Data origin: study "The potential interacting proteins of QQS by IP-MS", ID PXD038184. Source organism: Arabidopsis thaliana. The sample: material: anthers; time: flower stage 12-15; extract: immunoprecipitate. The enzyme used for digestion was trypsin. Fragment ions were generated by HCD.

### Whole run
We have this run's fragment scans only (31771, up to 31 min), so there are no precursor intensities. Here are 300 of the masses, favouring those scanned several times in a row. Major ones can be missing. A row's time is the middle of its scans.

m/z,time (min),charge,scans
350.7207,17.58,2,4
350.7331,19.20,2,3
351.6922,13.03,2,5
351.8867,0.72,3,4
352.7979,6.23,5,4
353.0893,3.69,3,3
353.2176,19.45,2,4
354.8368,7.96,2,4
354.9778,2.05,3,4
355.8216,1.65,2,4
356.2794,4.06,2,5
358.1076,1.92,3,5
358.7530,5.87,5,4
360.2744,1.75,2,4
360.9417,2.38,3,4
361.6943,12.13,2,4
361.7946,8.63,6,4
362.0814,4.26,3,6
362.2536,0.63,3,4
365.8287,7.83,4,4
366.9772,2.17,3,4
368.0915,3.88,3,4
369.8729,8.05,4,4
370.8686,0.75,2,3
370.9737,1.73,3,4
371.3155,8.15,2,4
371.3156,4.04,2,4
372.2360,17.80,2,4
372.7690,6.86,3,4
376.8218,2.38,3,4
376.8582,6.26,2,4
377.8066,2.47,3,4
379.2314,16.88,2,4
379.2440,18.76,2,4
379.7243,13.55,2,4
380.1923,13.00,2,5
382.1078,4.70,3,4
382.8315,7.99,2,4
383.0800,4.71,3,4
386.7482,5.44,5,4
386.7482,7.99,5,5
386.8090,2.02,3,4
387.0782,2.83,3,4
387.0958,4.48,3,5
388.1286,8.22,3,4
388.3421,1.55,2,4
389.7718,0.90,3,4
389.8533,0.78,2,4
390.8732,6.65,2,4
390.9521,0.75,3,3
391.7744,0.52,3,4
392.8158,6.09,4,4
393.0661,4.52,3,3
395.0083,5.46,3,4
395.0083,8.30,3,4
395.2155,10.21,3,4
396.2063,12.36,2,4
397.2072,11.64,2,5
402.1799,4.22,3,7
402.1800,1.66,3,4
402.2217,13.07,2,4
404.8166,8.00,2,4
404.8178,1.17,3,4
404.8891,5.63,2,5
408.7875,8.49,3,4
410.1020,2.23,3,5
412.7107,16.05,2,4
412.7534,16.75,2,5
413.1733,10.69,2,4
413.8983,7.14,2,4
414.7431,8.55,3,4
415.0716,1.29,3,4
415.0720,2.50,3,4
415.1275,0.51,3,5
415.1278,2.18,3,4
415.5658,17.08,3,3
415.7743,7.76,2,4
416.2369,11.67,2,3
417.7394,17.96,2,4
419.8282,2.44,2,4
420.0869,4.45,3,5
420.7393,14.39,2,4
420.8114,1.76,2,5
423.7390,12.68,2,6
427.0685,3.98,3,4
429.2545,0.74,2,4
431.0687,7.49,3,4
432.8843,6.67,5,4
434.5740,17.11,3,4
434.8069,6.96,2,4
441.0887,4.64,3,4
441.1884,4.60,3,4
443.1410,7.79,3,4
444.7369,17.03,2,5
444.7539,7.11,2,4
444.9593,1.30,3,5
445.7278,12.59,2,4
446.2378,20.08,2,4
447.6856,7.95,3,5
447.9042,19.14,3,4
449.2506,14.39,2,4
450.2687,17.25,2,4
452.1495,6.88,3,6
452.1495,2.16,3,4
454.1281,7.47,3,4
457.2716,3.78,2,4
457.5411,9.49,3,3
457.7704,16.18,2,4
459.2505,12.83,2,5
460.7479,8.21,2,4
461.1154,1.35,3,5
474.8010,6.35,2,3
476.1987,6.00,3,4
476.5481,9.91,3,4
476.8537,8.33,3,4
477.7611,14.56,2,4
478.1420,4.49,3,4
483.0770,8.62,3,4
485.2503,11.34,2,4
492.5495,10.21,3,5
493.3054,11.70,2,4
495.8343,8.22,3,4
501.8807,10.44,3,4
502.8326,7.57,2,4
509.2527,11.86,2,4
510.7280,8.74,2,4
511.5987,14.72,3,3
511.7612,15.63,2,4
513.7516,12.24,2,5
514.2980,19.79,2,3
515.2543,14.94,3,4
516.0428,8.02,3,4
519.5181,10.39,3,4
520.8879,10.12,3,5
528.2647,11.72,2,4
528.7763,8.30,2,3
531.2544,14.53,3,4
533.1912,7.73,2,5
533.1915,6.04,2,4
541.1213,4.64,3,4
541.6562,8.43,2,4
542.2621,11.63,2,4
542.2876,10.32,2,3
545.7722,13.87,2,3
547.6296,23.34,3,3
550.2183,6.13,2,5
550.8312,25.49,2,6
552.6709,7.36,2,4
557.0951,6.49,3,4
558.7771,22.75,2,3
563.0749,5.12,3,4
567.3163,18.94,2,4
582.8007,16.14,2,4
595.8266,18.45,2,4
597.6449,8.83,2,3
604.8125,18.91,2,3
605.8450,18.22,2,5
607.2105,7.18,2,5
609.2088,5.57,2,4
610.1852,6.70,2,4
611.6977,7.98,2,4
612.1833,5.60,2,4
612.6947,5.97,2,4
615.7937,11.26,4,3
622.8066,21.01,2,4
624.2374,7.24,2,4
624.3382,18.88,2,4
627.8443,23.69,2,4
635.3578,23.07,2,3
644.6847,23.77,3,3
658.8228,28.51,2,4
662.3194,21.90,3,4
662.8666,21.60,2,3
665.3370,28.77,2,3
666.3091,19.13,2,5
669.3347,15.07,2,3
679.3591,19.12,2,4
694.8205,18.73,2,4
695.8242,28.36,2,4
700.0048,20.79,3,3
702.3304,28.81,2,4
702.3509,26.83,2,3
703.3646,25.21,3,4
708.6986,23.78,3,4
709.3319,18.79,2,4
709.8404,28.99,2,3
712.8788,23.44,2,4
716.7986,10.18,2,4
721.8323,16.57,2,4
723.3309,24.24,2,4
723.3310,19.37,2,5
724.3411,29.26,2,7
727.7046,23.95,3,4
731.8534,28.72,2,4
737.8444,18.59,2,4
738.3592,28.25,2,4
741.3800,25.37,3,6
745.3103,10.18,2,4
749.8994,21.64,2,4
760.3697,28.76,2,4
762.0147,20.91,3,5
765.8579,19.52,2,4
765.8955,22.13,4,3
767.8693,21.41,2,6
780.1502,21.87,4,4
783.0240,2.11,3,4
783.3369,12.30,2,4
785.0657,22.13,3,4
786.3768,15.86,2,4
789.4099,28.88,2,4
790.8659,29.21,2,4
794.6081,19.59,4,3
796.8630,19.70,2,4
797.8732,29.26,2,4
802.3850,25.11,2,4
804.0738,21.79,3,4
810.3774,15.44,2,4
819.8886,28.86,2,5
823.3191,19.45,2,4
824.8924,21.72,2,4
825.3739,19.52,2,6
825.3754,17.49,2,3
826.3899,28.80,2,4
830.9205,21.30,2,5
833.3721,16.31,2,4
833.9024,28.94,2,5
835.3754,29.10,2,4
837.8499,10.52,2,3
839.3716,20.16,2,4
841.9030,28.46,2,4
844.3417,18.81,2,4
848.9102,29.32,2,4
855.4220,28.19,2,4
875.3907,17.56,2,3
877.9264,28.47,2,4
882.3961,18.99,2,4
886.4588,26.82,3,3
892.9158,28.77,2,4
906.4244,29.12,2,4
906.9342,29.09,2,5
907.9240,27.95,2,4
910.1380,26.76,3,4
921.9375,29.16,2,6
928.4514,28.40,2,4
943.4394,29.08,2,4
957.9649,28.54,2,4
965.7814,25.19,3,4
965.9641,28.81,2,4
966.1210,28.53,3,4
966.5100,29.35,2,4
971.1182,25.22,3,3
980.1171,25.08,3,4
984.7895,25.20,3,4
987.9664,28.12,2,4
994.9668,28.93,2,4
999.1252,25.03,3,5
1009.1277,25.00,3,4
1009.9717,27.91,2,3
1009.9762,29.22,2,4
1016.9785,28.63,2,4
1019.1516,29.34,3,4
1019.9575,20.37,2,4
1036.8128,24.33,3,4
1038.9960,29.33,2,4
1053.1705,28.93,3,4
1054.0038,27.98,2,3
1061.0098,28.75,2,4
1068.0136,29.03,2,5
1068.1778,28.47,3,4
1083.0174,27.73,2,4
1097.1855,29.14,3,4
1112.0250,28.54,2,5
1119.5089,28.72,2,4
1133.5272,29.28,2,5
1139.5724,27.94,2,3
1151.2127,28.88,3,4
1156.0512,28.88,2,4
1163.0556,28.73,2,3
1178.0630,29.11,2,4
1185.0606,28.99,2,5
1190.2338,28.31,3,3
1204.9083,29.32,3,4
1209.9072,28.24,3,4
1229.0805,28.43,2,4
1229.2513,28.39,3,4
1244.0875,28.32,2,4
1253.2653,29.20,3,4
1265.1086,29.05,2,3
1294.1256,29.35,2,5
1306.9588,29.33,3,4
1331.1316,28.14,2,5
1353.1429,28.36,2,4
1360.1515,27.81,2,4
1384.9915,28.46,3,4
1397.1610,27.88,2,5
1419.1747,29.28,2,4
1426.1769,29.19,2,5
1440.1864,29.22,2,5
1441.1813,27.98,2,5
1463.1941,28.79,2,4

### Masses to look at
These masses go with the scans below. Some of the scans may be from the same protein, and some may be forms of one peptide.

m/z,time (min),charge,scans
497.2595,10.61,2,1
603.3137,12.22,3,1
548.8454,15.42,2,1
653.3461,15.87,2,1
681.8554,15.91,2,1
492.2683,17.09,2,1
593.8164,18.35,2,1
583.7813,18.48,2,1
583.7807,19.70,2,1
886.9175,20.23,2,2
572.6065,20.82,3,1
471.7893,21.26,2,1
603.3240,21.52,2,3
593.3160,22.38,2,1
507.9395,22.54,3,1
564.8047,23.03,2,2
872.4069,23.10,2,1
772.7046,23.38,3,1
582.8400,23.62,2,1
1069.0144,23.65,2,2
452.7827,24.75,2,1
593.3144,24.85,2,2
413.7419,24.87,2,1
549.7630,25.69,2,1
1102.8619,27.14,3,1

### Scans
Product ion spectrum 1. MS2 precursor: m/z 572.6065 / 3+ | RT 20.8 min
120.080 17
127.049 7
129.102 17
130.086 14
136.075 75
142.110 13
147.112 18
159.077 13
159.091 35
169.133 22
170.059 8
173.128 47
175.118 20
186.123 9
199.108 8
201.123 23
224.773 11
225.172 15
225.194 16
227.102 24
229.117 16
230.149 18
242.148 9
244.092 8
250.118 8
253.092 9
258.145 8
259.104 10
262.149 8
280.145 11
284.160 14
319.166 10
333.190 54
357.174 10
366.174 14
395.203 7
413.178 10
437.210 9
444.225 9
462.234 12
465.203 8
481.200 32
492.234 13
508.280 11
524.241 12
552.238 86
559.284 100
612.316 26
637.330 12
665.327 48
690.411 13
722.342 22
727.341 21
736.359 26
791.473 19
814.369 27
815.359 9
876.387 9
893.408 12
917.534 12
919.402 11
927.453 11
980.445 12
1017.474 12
Putative peptide: DLHDAIASGNYPEWK [99%]
Marked peaks:
147.112: y1 +K
333.190: y2 +W
462.234: y3 +E
559.284: y4 +P
280.145: y4(2+)
722.342: y5 +Y
893.408: y7 +GN
980.445: y8 +S
229.117: b2 +DL
366.174: b3 +H
481.200: b4 +D
552.238: b5 +A
665.327: b6 +I
736.359: b7 +A
129.102: y1-18
130.086: y1-17
444.225: y3-18
876.387: y7-17
201.123: a2
524.241: a5
637.330: a6
159.077: int. AS
199.108: int. PE-28
227.102: int. PE
253.092: int. HD
259.104: int. SGN
413.178: int. PEW
437.210: int. LHDA
136.075: Imm-Y
159.091: Imm-W

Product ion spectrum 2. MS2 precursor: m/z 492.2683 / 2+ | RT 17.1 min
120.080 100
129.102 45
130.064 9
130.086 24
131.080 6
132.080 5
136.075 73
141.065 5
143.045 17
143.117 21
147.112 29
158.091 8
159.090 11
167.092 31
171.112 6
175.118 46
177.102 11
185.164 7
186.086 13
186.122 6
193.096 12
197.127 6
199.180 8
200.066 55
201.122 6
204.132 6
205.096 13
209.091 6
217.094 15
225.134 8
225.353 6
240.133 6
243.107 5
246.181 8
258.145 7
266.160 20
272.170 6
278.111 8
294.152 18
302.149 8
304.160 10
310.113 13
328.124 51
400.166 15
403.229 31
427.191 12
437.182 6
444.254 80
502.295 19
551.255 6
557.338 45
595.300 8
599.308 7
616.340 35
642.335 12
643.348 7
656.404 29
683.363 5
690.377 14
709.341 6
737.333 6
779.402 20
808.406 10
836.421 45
Putative peptide: [Formyl]-GGGQVIPTAR [90%]
Marked peaks:
175.118: y1 +R
444.254: y4 +PTA
557.338: y5 +I
656.404: y6 +V
143.045: b2 +[Formyl]-GG
200.066: b3 +G
328.124: b4 +Q
427.191: b5 +V
158.091: y1-17
310.113: b4-18
243.107: int. GGQ

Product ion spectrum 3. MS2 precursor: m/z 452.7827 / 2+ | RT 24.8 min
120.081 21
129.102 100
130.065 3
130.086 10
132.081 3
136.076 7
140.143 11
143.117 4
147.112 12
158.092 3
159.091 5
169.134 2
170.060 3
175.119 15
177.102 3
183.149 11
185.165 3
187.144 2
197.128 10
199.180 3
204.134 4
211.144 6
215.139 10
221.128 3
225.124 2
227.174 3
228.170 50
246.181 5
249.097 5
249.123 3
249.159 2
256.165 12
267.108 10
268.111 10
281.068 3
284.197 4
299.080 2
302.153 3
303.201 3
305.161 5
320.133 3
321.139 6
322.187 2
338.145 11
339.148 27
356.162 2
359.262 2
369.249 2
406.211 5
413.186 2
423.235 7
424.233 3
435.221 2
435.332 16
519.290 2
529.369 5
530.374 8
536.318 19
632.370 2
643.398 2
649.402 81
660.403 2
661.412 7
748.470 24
Putative peptide: [Carbamidomethyl]-VVILTFR [85%]; or anything else [15%]
Marked peaks:
175.119: y1 +R
322.187: y2 +F
423.235: y3 +T
536.318: y4 +L
649.402: y5 +I
748.470: y6 +V
256.165: b2 +[Carbamidomethyl]-VV
369.249: b3 +I
158.092: y1-17
305.161: y2-17
406.211: y3-17
519.290: y4-17
632.370: y5-17
129.102: a1
228.170: a2
187.144: int. LT-28
197.128: int. LT-18
199.180: int. IL-28
215.139: int. LT
221.128: int. TF-28
227.174: int. IL
249.123: int. TF
120.081: Imm-F

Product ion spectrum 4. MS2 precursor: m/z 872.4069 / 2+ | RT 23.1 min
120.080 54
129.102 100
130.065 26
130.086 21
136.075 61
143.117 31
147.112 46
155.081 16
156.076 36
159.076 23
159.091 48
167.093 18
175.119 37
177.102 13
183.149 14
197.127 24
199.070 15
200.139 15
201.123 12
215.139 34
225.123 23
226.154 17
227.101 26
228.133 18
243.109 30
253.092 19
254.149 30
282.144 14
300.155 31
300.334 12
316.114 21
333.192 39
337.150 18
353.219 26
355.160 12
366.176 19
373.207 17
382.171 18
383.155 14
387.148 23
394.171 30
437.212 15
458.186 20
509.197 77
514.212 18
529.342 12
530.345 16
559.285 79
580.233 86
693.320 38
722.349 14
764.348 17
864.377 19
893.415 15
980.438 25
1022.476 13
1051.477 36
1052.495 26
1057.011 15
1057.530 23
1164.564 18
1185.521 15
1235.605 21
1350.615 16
Relative to scan 1, this peptide measures about 28.00 Da heavier. Shared peaks include that scan's y1, y2, y4, y5, y7 and y8. Shifted by that mass: that scan's b3 to 394.171, b4 to 509.197, b5 to 580.233, b6 to 693.320, b7 to 764.348.
Putative peptide: [Formyl]-DLHDAIASGNYPEWK [85%]; or anything else [15%]
Marked peaks:
147.112: y1 +K
333.192: y2 +W
559.285: y4 +PE
722.349: y5 +Y
893.415: y7 +GN
980.438: y8 +S
1051.477: y9 +A
1164.564: y10 +I
1235.605: y11 +A
1350.615: y12 +D
394.171: b3 +[Formyl]-DLH
509.197: b4 +D
580.233: b5 +A
693.320: b6 +I
764.348: b7 +A
1185.521: b11
129.102: y1-18
130.086: y1-17
366.176: a3
159.076: int. AS
227.101: int. PE
253.092: int. HD
300.155: int. DAI
437.212: int. LHDA
136.075: Imm-Y
159.091: Imm-W

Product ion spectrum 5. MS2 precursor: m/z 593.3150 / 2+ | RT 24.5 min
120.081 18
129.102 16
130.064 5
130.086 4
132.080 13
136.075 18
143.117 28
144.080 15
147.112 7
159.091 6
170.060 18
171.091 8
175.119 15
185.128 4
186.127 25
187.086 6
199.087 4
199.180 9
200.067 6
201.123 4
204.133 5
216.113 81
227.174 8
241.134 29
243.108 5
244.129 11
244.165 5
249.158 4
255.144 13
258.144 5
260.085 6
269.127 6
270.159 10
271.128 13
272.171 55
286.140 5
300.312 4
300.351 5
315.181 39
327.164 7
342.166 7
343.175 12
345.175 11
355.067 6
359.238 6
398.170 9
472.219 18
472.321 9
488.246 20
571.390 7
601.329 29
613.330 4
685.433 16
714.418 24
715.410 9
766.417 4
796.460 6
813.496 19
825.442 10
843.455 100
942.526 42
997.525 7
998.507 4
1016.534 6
Putative peptide: [Carbamidomethyl]-WVEILSEPR [85%]; or anything else [15%]
Marked peaks:
175.119: y1 +R
272.171: y2 +P
488.246: y4 +SE
601.329: y5 +L
714.418: y6 +I
843.455: y7 +E
942.526: y8 +V
343.175: b2 +[Carbamidomethyl]-WV
472.219: b3 +E
255.144: y2-17
825.442: y7-18
216.113: a1
315.181: a2
199.180: int. IL-28
201.123: int. LS
227.174: int. IL
159.091: Imm-W

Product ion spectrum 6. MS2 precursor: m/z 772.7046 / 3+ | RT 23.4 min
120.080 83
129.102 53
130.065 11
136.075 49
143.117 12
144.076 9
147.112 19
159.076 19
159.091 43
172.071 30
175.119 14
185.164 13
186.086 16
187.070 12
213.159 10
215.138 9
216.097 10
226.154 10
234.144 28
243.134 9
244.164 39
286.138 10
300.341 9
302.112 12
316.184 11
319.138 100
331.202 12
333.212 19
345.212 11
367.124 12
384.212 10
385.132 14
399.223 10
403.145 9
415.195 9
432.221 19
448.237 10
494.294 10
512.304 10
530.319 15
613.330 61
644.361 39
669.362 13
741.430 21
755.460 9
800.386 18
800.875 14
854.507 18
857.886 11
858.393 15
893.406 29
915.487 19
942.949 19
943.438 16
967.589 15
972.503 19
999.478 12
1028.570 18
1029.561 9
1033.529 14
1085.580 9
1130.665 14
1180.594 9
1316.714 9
Putative peptide: none found

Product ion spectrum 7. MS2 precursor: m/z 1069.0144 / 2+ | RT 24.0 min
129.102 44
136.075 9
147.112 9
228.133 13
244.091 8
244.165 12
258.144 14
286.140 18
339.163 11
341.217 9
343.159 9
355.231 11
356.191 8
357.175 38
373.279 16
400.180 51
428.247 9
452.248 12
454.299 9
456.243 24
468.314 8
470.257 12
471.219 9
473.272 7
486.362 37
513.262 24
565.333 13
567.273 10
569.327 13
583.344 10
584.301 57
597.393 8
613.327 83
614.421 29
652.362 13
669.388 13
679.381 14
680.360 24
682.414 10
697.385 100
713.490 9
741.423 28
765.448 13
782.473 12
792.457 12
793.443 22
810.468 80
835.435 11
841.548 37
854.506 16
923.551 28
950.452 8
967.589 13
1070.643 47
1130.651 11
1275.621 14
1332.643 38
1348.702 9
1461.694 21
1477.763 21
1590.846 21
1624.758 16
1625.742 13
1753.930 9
Putative peptide: [Carbamidomethyl]-VENLYEGPLDDQYANAIR [25%]; or VE[Carbamidomethyl]NLYEGPLDDQYANAIR [10%]; or anything else [65%]
Marked peaks (top candidate):
473.272: y4
835.435: y7 +QYA
950.452: y8 +D
1275.621: y11 +PLD
1332.643: y12 +G
1461.694: y13 +E
1624.758: y14 +Y
286.140: b2 +[Carbamidomethyl]-VE
400.180: b3 +N
513.262: b4 +L
129.102: a1
258.144: a2
136.075: Imm-Y

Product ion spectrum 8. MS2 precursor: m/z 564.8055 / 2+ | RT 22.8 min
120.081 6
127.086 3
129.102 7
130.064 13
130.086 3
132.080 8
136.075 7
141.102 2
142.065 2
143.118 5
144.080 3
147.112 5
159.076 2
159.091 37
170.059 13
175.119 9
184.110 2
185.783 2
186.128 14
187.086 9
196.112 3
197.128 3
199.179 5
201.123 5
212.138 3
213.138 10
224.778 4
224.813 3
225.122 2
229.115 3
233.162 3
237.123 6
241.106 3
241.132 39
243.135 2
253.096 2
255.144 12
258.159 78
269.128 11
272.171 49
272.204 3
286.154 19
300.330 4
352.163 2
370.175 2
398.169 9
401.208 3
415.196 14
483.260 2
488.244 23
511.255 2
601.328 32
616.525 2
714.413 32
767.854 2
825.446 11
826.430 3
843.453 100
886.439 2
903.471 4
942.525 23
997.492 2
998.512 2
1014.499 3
Relative to scan 5, this peptide measures about 57.02 Da lighter. Recurring here: that scan's y1, y2, y4, y5, y6, y7 and y8. Shifted by that mass: that scan's b2 to 286.154, b3 to 415.196.
Putative peptide: WVEILSEPR [99%]
Marked peaks:
175.119: y1 +R
272.171: y2 +P
401.208: y3 +E
488.244: y4 +S
601.328: y5 +L
714.413: y6 +I
843.453: y7 +E
942.525: y8 +V
286.154: b2 +WV
415.196: b3 +E
255.144: y2-17
825.446: y7-18
826.430: y7-17
258.159: a2
201.123: int. LS
225.122: int. EI-18
229.115: int. VE
243.135: int. EI
159.091: Imm-W

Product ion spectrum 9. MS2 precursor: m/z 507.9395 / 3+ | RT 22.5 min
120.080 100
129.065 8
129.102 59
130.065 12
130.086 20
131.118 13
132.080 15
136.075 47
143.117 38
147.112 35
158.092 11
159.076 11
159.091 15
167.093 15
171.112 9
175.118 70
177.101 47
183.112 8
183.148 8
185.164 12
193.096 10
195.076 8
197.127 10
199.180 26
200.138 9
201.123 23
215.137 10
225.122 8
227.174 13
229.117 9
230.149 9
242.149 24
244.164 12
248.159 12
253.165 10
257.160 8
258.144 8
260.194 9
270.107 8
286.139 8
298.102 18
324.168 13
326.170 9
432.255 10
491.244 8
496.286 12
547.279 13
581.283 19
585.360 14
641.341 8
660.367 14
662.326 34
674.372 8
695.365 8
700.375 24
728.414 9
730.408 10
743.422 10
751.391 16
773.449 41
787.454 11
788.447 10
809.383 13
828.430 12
Putative peptide: LRPEFGAGLDAFTK [99%]
Marked peaks:
147.112: y1 +K
248.159: y2 +T
581.283: y5 +DAF
751.391: y7 +GL
496.286: b4
700.375: b6 +FG
828.430: b8 +AG
129.102: y1-18
130.086: y1-17
230.149: y2-18
225.122: y4-17(2+)
253.165: b2-17
175.118: b3-18(2+)
242.149: int. AGL
286.139: int. GLD
120.080: Imm-F

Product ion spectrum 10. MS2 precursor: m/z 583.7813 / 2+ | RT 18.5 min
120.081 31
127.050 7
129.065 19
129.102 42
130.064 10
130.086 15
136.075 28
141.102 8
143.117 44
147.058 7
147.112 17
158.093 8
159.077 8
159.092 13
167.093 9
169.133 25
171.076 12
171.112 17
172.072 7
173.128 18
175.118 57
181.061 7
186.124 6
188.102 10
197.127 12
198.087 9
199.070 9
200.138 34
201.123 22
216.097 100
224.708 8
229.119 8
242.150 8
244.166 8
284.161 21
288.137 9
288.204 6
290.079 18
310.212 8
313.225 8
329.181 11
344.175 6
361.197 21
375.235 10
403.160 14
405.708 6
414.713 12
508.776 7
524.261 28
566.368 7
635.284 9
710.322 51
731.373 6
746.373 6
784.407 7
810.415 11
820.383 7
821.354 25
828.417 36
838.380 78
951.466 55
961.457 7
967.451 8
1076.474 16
Putative peptide: TNIQE[Carbamidomethyl]YWR [75%]; or anything else [25%]
Marked peaks:
175.118: y1 +R
361.197: y2 +W
524.261: y3 +Y
710.322: y4 +E[Carbamidomethyl]
838.380: y5 +Q
951.466: y6 +I
216.097: b2 +TN
329.181: b3 +I
158.093: y1-17
344.175: y2-17
821.354: y5-17
198.087: b2-18
199.070: b2-17
188.102: a2
242.150: int. IQ
136.075: Imm-Y
159.092: Imm-W

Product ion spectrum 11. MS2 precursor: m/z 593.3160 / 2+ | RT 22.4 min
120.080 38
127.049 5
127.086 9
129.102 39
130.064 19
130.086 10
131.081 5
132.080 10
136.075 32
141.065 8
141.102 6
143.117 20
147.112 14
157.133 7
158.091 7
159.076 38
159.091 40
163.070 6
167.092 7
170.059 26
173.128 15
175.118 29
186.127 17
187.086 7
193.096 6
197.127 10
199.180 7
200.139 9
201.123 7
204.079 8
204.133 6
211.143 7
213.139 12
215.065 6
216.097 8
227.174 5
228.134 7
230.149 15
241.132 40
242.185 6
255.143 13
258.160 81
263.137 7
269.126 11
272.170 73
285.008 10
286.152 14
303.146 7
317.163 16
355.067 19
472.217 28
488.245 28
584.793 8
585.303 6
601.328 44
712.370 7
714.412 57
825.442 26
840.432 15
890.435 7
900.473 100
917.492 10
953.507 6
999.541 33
Same precursor as scan 5, but 2 min earlier. A modification may sit on another residue here, which would move the fragments between the two sites. The peaks in common include that scan's b3, y1, y2, y4, y5 and y6.
Putative peptide: WVE[Carbamidomethyl]ILSEPR [90%]
Marked peaks:
175.118: y1 +R
272.170: y2 +P
488.245: y4 +SE
601.328: y5 +L
714.412: y6 +I
900.473: y7 +E[Carbamidomethyl]
999.541: y8 +V
286.152: b2 +WV
472.217: b3 +E[Carbamidomethyl]
585.303: b4 +I
158.091: y1-17
255.143: y2-17
258.160: a2
173.128: int. LS-28
199.180: int. IL-28
201.123: int. LS
227.174: int. IL
159.091: Imm-W

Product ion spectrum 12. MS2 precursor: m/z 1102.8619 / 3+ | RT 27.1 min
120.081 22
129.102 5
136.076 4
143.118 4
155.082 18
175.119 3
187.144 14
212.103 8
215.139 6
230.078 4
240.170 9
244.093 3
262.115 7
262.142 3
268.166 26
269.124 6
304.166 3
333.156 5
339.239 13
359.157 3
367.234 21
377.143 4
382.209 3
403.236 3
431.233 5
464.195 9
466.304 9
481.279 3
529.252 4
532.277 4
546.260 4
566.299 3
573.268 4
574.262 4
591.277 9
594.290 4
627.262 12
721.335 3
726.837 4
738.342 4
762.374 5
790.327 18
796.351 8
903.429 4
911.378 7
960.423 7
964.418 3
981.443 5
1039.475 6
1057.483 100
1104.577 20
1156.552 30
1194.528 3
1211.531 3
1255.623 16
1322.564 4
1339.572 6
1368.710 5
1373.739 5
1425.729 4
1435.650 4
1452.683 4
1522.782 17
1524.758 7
Putative peptide: TIDNFFNETEQLAFNPGLVVPGIYYSDDK [99%]
Marked peaks:
262.142: y2 +DK
464.195: y4 +SD
627.262: y5 +Y
790.327: y6 +Y
960.423: y8 +GI
1057.483: y9 +P
529.252: y9(2+)
1156.552: y10 +V
1255.623: y11 +V
1368.710: y12 +L
1425.729: y13 +G
1522.782: y14 +P
215.139: b2 +TI
591.277: b5 +DNF
738.342: b6 +F
981.443: b8 +NE
1211.531: b10 +TE
1339.572: b11 +Q
1452.683: b12 +L
129.102: y1-18
359.157: y3-18
1039.475: y9-18
573.268: b5-18
964.418: b8-17
1322.564: b11-17
1435.650: b12-17
187.144: a2
155.082: int. PG
212.103: int. NP
230.078: int. DN
244.093: int. NE
268.166: int. PGL
269.124: int. NPG
333.156: int. AFN
367.234: int. PGLV
377.143: int. DNF
382.209: int. NPGL
466.304: int. PGLVV
594.290: int. PGIYY
120.081: Imm-F
136.076: Imm-Y

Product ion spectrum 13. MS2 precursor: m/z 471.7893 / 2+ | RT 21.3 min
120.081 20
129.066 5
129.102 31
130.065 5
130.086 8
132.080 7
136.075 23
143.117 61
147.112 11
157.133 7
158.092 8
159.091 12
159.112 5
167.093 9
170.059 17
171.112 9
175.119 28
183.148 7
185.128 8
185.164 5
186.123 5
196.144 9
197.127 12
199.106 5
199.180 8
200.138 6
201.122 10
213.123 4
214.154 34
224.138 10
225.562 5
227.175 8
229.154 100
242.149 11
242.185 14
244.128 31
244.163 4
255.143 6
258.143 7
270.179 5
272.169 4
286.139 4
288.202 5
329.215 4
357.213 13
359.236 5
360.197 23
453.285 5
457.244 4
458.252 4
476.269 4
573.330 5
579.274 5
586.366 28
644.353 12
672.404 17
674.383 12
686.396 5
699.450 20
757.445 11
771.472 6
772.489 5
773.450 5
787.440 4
Putative peptide: SGVLILGAGR [90%]
Marked peaks:
175.119: y1 +R
360.197: y4 +GAG
586.366: y6 +IL
699.450: y7 +L
244.128: b3 +SGV
357.213: b4 +L
158.092: y1-17
329.215: a4

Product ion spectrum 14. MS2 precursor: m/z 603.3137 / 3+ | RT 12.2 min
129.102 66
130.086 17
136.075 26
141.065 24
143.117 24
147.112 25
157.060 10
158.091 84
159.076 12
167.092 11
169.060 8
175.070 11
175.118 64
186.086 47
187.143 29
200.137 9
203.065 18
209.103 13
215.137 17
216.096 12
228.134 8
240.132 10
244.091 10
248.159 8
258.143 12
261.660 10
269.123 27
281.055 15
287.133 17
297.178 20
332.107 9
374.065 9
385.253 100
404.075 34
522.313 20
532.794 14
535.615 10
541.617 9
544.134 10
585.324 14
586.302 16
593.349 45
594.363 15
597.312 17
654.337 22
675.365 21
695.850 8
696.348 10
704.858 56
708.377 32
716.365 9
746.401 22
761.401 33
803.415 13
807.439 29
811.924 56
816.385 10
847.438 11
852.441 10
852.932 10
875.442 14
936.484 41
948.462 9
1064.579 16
Putative peptide: NATLTNEKEVDAHPIR [50%]; or NATLTNEKEVDAHPLR [50%]
Marked peaks (top candidate):
175.118: y1 +R
385.253: y3 +PI
522.313: y4 +H
261.660: y4(2+)
593.349: y5 +A
297.178: y5(2+)
708.377: y6 +D
807.439: y7 +V
936.484: y8 +E
1064.579: y9 +K
532.794: y9(2+)
597.312: y10(2+) +E
654.337: y11(2+) +N
704.858: y12(2+) +T
761.401: y13(2+) +L
811.924: y14(2+) +T
541.617: y14(3+)
847.438: y15(2+) +A
186.086: b2 +NA
287.133: b3 +T
695.850: y12-18(2+)
696.348: y12-17(2+)
803.415: y14-17(2+)
169.060: b2-17
269.123: b3-18
158.091: a2
187.143: int. TL-28
209.103: int. AH
215.137: int. TL
216.096: int. TN
240.132: int. EK-18
244.091: int. NE
258.143: int. EK

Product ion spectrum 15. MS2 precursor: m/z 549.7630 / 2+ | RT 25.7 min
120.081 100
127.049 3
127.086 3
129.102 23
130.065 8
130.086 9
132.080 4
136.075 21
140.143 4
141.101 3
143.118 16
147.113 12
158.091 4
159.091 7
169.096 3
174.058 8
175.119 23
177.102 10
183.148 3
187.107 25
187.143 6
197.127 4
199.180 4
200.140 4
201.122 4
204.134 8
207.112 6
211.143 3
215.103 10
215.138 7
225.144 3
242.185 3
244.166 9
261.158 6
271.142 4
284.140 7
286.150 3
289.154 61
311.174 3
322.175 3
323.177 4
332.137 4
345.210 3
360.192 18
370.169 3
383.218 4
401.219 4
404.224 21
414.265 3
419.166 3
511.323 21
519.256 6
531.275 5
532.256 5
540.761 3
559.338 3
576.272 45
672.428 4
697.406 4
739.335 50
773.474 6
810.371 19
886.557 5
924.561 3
Putative peptide: [Formyl]-IFAYGDTQR [85%]; or anything else [15%]
Marked peaks:
175.119: y1 +R
404.224: y3 +TQ
519.256: y4 +D
576.272: y5 +G
739.335: y6 +Y
370.169: y6(2+)
810.371: y7 +A
289.154: b2 +[Formyl]-IF
360.192: b3 +A
158.091: y1-17
286.150: y2-17
271.142: b2-18
261.158: a2
540.761: precursor-18(2+)
120.081: Imm-F
136.075: Imm-Y

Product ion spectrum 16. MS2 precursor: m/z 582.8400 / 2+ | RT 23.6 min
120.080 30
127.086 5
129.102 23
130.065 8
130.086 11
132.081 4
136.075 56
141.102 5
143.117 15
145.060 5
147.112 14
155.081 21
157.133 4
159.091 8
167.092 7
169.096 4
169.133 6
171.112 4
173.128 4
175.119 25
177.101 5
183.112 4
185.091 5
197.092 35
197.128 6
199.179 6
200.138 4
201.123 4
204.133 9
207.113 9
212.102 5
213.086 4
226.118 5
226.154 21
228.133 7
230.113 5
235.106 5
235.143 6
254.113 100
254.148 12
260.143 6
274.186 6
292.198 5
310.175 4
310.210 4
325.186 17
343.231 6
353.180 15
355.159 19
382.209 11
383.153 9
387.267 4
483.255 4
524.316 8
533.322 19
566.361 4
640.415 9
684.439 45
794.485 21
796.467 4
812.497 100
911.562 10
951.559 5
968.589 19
Putative peptide: [Formyl]-APGVQTPVIVR [90%]
Marked peaks:
175.119: y1 +R
274.186: y2 +V
387.267: y3 +I
292.198: y5(2+) +PV
684.439: y6 +T
812.497: y7 +Q
911.562: y8 +V
968.589: y9 +G
533.322: y10(2+) +P
197.092: b2 +[Formyl]-AP
254.113: b3 +G
353.180: b4 +V
566.361: y5-17
794.485: y7-18
951.559: y9-17
524.316: y10-18(2+)
169.096: a2
226.118: a3
325.186: a4
127.086: int. PG-28
155.081: int. PG
169.133: int. PV-28
197.128: int. PV
200.138: int. VQ-28
212.102: int. QT-18
228.133: int. VQ
230.113: int. QT
254.148: int. PGV
310.210: int. PVI
382.209: int. PGVQ
483.255: int. PGVQT

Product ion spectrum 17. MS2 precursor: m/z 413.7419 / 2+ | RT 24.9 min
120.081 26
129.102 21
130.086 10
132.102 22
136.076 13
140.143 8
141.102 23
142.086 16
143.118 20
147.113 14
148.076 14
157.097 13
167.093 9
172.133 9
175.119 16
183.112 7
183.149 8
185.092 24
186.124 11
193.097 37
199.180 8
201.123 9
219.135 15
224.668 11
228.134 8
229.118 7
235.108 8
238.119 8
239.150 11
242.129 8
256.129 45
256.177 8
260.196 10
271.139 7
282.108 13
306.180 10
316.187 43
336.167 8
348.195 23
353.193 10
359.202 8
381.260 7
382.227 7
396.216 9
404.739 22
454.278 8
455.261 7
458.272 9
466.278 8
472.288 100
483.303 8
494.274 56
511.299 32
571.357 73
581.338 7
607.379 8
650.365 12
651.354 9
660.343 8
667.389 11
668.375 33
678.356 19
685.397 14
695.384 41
Putative peptide: [Formyl]-LNVRPSI [90%]
Marked peaks:
132.102: y1 +I
219.135: y2 +S
316.187: y3 +P
472.288: y4 +R
571.357: y5 +V
685.397: y6 +N
142.086: b1 +[Formyl]-L
256.129: b2 +N
511.299: b4 +VR
695.384: b6 +PS
348.195: b6(2+)
201.123: y2-18
454.278: y4-18
455.261: y4-17
667.389: y6-18
668.375: y6-17
238.119: b2-18
494.274: b4-17
678.356: b6-17
228.134: a2
483.303: a4
404.739: precursor-18(2+)
157.097: int. PS-28
185.092: int. PS
256.177: int. VR

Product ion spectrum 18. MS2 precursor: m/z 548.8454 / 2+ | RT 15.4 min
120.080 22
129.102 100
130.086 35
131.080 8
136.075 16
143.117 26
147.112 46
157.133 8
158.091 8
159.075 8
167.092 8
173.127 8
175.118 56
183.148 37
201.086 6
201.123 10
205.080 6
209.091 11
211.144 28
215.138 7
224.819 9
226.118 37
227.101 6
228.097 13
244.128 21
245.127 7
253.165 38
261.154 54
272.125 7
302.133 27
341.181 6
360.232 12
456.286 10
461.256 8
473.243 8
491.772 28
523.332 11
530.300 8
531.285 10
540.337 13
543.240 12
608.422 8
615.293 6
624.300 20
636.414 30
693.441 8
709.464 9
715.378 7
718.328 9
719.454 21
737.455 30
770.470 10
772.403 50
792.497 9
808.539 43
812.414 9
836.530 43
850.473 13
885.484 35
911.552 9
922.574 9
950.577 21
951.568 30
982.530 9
Putative peptide: [Carbamidomethyl]-IRPVLTVNK [45%]; or anything else [55%]
Marked peaks:
147.112: y1 +K
261.154: y2 +N
770.470: y7
523.332: b4
636.414: b5 +L
737.455: b6 +T
836.530: b7 +V
950.577: b8 +N
129.102: y1-18
130.086: y1-17
244.128: y2-17
253.165: b4-18(2+)
719.454: b6-18
360.232: b6-18(2+)
143.117: a1
608.422: a5
709.464: a6
808.539: a7
922.574: a8

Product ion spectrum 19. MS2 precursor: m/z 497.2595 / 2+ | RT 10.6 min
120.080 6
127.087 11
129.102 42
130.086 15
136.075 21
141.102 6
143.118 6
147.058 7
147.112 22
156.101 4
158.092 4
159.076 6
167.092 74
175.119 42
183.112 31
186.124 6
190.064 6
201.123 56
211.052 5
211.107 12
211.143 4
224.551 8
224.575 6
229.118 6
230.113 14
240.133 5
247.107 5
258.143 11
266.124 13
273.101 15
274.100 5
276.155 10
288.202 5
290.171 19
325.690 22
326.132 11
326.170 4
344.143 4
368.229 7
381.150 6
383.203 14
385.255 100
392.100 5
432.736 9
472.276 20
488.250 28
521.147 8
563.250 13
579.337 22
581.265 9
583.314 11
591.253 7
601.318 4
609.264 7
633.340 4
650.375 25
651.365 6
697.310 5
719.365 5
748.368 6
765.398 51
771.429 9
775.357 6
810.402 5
Putative peptide: EVDAH[Carbamidomethyl]PIR [70%]; or EVDAH[Carbamidomethyl]PLR [20%]
Marked peaks (top candidate):
175.119: y1 +R
288.202: y2 +I
385.255: y3 +P
579.337: y4 +H[Carbamidomethyl]
290.171: y4(2+)
650.375: y5 +A
325.690: y5(2+)
765.398: y6 +D
383.203: y6(2+)
432.736: y7(2+) +V
229.118: b2 +EV
344.143: b3 +D
609.264: b5 +AH[Carbamidomethyl]
158.092: y1-17
368.229: y3-17
633.340: y5-17
748.368: y6-17
211.107: b2-18
326.132: b3-18
591.253: b5-18
201.123: a2
581.265: a5
488.250: precursor-18(2+)
211.143: int. PI
266.124: int. AH[Carbamidomethyl]
381.150: int. DAH[Carbamidomethyl]

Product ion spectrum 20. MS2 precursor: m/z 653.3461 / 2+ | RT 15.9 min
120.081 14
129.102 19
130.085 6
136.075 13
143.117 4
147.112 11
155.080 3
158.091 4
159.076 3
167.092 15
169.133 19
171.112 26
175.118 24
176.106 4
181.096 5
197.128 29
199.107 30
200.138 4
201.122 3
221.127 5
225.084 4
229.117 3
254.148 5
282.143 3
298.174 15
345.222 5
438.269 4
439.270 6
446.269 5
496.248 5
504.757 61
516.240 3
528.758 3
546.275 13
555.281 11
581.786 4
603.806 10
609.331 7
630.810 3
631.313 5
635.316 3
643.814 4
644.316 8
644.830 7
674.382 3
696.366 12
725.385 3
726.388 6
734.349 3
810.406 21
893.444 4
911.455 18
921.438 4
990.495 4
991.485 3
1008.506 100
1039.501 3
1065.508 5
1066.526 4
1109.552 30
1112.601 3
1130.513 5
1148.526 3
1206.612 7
Putative peptide: VPTPTNSYTGIR [99%]
Marked peaks:
175.118: y1 +R
345.222: y3 +GI
446.269: y4 +T
609.331: y5 +Y
696.366: y6 +S
810.406: y7 +N
911.455: y8 +T
1008.506: y9 +P
504.757: y9(2+)
1109.552: y10 +T
555.281: y10(2+)
1206.612: y11 +P
603.806: y11(2+)
197.128: b2 +VP
298.174: b3 +T
158.091: y1-17
893.444: y8-18
990.495: y9-18
991.485: y9-17
496.248: y9-17(2+)
546.275: y10-18(2+)
169.133: a2
644.830: precursor-17(2+)
143.117: int. GI-28
159.076: int. TG
171.112: int. GI
181.096: int. PT-18
199.107: int. PT
136.075: Imm-Y

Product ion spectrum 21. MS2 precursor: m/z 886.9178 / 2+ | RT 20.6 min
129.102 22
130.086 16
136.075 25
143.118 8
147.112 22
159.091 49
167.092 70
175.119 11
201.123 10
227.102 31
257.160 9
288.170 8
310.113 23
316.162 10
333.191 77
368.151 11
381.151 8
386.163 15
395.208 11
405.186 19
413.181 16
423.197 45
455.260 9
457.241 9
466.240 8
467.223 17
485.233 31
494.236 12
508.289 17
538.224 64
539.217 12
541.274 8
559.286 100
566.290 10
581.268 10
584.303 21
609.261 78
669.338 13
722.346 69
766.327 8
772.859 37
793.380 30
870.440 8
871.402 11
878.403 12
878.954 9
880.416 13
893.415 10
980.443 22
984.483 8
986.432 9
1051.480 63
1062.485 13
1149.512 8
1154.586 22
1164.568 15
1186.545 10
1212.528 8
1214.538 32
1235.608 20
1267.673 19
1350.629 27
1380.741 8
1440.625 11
Against scan 1, this peptide measures about 57.02 Da heavier. Recurring here: scan 1's y1, y2, y4, y7 and y8. Shifted by that mass: that scan's b3 to 423.197, b4 to 538.224, b5 to 609.261, b6 to 722.346, b7 to 793.380.
Putative peptide: DLH[Carbamidomethyl]DAIASGNYPEWK [75%]; or anything else [25%]
Marked peaks:
147.112: y1 +K
333.191: y2 +W
559.286: y4 +PE
893.415: y7 +GNY
980.443: y8 +S
1164.568: y10 +IA
1235.608: y11 +A
1350.629: y12 +D
772.859: y13(2+) +H[Carbamidomethyl]
423.197: b3 +DLH[Carbamidomethyl]
538.224: b4 +D
609.261: b5 +A
722.346: b6 +I
793.380: b7 +A
880.416: b8 +S
1051.480: b10 +GN
1214.538: b11 +Y
1440.625: b13 +PE
129.102: y1-18
130.086: y1-17
316.162: y2-17
541.274: y4-18
405.186: b3-18
201.123: a2
395.208: a3
581.268: a5
1186.545: a11
878.403: precursor-17(2+)
227.102: int. PE
310.113: int. H[Carbamidomethyl]D
381.151: int. H[Carbamidomethyl]DA
413.181: int. PEW
494.236: int. LH[Carbamidomethyl]DA
136.075: Imm-Y
159.091: Imm-W

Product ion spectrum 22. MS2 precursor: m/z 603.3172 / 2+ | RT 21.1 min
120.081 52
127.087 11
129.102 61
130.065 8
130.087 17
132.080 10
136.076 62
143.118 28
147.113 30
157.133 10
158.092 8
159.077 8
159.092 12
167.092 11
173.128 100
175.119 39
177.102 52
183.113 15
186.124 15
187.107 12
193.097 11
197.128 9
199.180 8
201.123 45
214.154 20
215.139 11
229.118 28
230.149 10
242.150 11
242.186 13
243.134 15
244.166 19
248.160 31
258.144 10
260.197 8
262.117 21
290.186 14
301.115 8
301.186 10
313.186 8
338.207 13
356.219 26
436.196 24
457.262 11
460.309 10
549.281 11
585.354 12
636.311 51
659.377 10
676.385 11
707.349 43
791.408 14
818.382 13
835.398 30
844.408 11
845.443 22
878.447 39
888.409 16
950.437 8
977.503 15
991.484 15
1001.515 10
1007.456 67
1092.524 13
Putative peptide: LDVSDSESLLK [99%]
Marked peaks:
147.113: y1 +K
260.197: y2 +L
460.309: y4 +SL
676.385: y6 +SE
791.408: y7 +D
878.447: y8 +S
977.503: y9 +V
1092.524: y10 +D
229.118: b2 +LD
129.102: y1-18
130.087: y1-17
242.186: y2-18
201.123: a2

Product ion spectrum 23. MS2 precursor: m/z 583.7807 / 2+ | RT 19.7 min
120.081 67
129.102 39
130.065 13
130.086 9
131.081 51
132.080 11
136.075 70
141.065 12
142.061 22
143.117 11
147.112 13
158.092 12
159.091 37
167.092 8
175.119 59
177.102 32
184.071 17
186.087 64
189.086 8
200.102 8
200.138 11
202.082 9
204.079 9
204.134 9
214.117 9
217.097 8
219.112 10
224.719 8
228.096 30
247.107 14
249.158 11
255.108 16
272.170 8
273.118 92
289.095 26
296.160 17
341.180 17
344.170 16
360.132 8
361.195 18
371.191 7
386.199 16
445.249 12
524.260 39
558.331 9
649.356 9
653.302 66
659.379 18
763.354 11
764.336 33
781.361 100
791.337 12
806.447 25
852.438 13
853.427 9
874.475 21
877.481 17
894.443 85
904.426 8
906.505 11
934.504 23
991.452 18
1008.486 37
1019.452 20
Putative peptide: [Carbamidomethyl]-TNIQEYWR [90%]
Marked peaks:
175.119: y1 +R
361.195: y2 +W
524.260: y3 +Y
653.302: y4 +E
781.361: y5 +Q
894.443: y6 +I
1008.486: y7 +N
273.118: b2 +[Carbamidomethyl]-TN
386.199: b3 +I
158.092: y1-17
344.170: y2-17
763.354: y5-18
764.336: y5-17
991.452: y7-17
255.108: b2-18
131.081: a1
371.191: int. IQE
136.075: Imm-Y
159.091: Imm-W

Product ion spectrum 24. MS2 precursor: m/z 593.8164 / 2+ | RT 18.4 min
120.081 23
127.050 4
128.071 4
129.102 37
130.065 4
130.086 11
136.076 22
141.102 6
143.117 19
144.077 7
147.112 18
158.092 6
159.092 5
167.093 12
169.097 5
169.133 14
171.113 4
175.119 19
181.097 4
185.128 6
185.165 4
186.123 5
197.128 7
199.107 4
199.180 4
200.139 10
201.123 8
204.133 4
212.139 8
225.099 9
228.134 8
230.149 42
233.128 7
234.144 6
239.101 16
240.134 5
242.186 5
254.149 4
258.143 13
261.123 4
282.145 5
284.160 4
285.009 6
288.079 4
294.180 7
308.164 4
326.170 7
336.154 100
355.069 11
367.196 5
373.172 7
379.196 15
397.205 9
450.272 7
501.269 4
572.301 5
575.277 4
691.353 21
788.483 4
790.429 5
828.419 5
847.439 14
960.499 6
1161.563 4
Putative peptide: EPIGVVSVC[Propionamide]GR [35%]; or anything else [65%]
Marked peaks:
175.119: y1 +R
691.353: y6
790.429: y7 +V
847.439: y8 +G
397.205: b4
158.092: y1-17
379.196: b4-18
199.107: a2

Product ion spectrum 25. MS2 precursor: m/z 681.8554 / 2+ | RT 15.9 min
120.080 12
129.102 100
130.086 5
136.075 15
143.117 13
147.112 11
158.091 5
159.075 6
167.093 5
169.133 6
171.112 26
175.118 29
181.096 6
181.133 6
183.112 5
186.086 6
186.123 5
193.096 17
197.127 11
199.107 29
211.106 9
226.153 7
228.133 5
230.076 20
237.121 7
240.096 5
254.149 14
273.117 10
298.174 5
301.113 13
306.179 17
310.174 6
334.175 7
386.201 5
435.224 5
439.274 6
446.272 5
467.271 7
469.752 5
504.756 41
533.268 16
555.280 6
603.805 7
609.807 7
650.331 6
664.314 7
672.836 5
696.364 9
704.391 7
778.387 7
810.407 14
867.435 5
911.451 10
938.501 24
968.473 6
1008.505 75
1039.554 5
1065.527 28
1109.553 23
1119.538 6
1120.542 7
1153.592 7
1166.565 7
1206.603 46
Against scan 20, this peptide measures about 57.02 Da heavier. Recurring here: that scan's y7, y8, y9, y9(2+), y10, y10(2+), y11 and y11(2+). Shifted by that mass: that scan's b2 to 254.149.
Putative peptide: [Carbamidomethyl]-VPTPTNSYTGIR [75%]; or anything else [25%]
Marked peaks:
175.118: y1 +R
446.272: y4 +TGI
696.364: y6 +SY
810.407: y7 +N
911.451: y8 +T
1008.505: y9 +P
504.756: y9(2+)
1109.553: y10 +T
555.280: y10(2+)
1206.603: y11 +P
603.805: y11(2+)
254.149: b2 +[Carbamidomethyl]-VP
158.091: y1-17
129.102: a1
226.153: a2
143.117: int. GI-28
159.075: int. TG
171.112: int. GI
181.096: int. PT-18
199.107: int. PT
435.224: int. YTGI
136.075: Imm-Y

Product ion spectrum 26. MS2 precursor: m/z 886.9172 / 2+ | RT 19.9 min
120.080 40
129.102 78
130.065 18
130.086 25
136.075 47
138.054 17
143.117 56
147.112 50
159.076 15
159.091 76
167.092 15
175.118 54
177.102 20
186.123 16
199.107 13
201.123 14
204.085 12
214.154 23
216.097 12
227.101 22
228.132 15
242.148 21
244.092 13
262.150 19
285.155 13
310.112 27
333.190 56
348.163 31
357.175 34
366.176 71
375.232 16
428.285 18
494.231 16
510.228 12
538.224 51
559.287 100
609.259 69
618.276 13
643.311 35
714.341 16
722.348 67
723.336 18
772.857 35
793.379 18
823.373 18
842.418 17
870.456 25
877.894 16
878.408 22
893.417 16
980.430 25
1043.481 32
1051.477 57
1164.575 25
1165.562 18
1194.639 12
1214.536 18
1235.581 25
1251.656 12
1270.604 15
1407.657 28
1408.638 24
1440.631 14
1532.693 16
Relative to scan 1, this peptide measures about 57.02 Da heavier. Shared peaks include scan 1's b3, y1, y2, y4, y7 and y8. Shifted by that mass: that scan's b4 to 538.224, b5 to 609.259, b6 to 722.348, b7 to 793.379.
Putative peptide: DLHD[Carbamidomethyl]AIASGNYPEWK [75%]; or anything else [25%]
Marked peaks:
147.112: y1 +K
333.190: y2 +W
559.287: y4 +PE
893.417: y7 +GNY
980.430: y8 +S
1164.575: y10 +IA
1407.657: y12 +D[Carbamidomethyl]A
772.857: y13(2+) +H
366.176: b3 +DLH
538.224: b4 +D[Carbamidomethyl]
609.259: b5 +A
722.348: b6 +I
793.379: b7 +A
1051.477: b10 +SGN
1214.536: b11 +Y
1440.631: b13 +PE
129.102: y1-18
130.086: y1-17
348.163: b3-18
201.123: a2
510.228: a4
877.894: precursor-18(2+)
878.408: precursor-17(2+)
159.076: int. AS
199.107: int. PE-28
216.097: int. ASG
227.101: int. PE
244.092: int. D[Carbamidomethyl]A
310.112: int. HD[Carbamidomethyl]
357.175: int. D[Carbamidomethyl]AI
494.231: int. LHD[Carbamidomethyl]A
136.075: Imm-Y
159.091: Imm-W

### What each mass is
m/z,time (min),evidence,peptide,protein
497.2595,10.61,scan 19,EVDAH[Carbamidomethyl]PIR (I or L uncertain),LOS1
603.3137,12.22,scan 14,NATLTNEKEVDAHPIR (I or L uncertain),LOS1
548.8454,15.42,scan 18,[Carbamidomethyl]-IRPVLTVNK (only a guess),"LOS1, if the peptide is right"
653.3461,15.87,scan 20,VPTPTNSYTGIR,CAT3
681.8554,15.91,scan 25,[Carbamidomethyl]-VPTPTNSYTGIR (uncertain),"CAT3, if the peptide is right"
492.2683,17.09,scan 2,[Formyl]-GGGQVIPTAR,LOS1
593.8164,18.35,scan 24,EPIGVVSVC[Propionamide]GR (only a guess),"GBPL3, if the peptide is right"
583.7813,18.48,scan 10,TNIQE[Carbamidomethyl]YWR (uncertain),"CAT3, if the peptide is right"
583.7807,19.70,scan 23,[Carbamidomethyl]-TNIQEYWR,CAT3
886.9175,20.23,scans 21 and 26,DLHD[Carbamidomethyl]AIASGNYPEWK (uncertain),"CAT3, if the peptide is right"
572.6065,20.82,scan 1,DLHDAIASGNYPEWK,CAT3
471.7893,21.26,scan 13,SGVLILGAGR,LKR/SDH
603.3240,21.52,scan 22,LDVSDSESLLK,LKR/SDH
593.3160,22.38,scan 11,WVE[Carbamidomethyl]ILSEPR,CAT3
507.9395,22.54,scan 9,LRPEFGAGLDAFTK,GBPL3
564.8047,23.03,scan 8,WVEILSEPR,CAT3
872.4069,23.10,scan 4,[Formyl]-DLHDAIASGNYPEWK,CAT3
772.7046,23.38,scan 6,not assigned,-
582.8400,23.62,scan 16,[Formyl]-APGVQTPVIVR,CAT3 (or a close relative)
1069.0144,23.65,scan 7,[Carbamidomethyl]-VENLYEGPLDDQYANAIR (only a guess),"LOS1, if the peptide is right"
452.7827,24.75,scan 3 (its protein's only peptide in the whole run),[Carbamidomethyl]-VVILTFR,VHA-H (rests on one peptide)
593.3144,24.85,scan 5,[Carbamidomethyl]-WVEILSEPR,CAT3
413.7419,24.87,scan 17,[Formyl]-LNVRPSI,CAT3 (or a close relative)
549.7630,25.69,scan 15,[Formyl]-IFAYGDTQR,CAT3
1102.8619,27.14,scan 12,TIDNFFNETEQLAFNPGLVVPGIYYSDDK,CAT3

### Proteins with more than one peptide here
- Scans 1, 4, 5, 8, 11, 12, 15, 16, 17, 20 and 23: 8 peptides of Catalase-3 (CAT3, Q42547). These scans cover residues 92-102, 164-171, 254-268, 311-339, 345-353, 406-417, 450-458 and 486-492 of its 492 residues. 2 of the peptides could also come from a close relative. Scans 10, 21, 25 and 26 may belong here too.
- Scans 2, 14 and 19: 3 peptides of Elongation factor 2 (LOS1, Q9ASR1). These scans cover residues 464-479 and 702-711 of its 843 residues. Scans 7 and 18 may belong here too.
- Scans 13 and 22: 2 peptides of Alpha-aminoadipic semialdehyde synthase (LKR/SDH, Q9SMZ4). These scans cover residues 587-596 and 658-668 of its 1064 residues.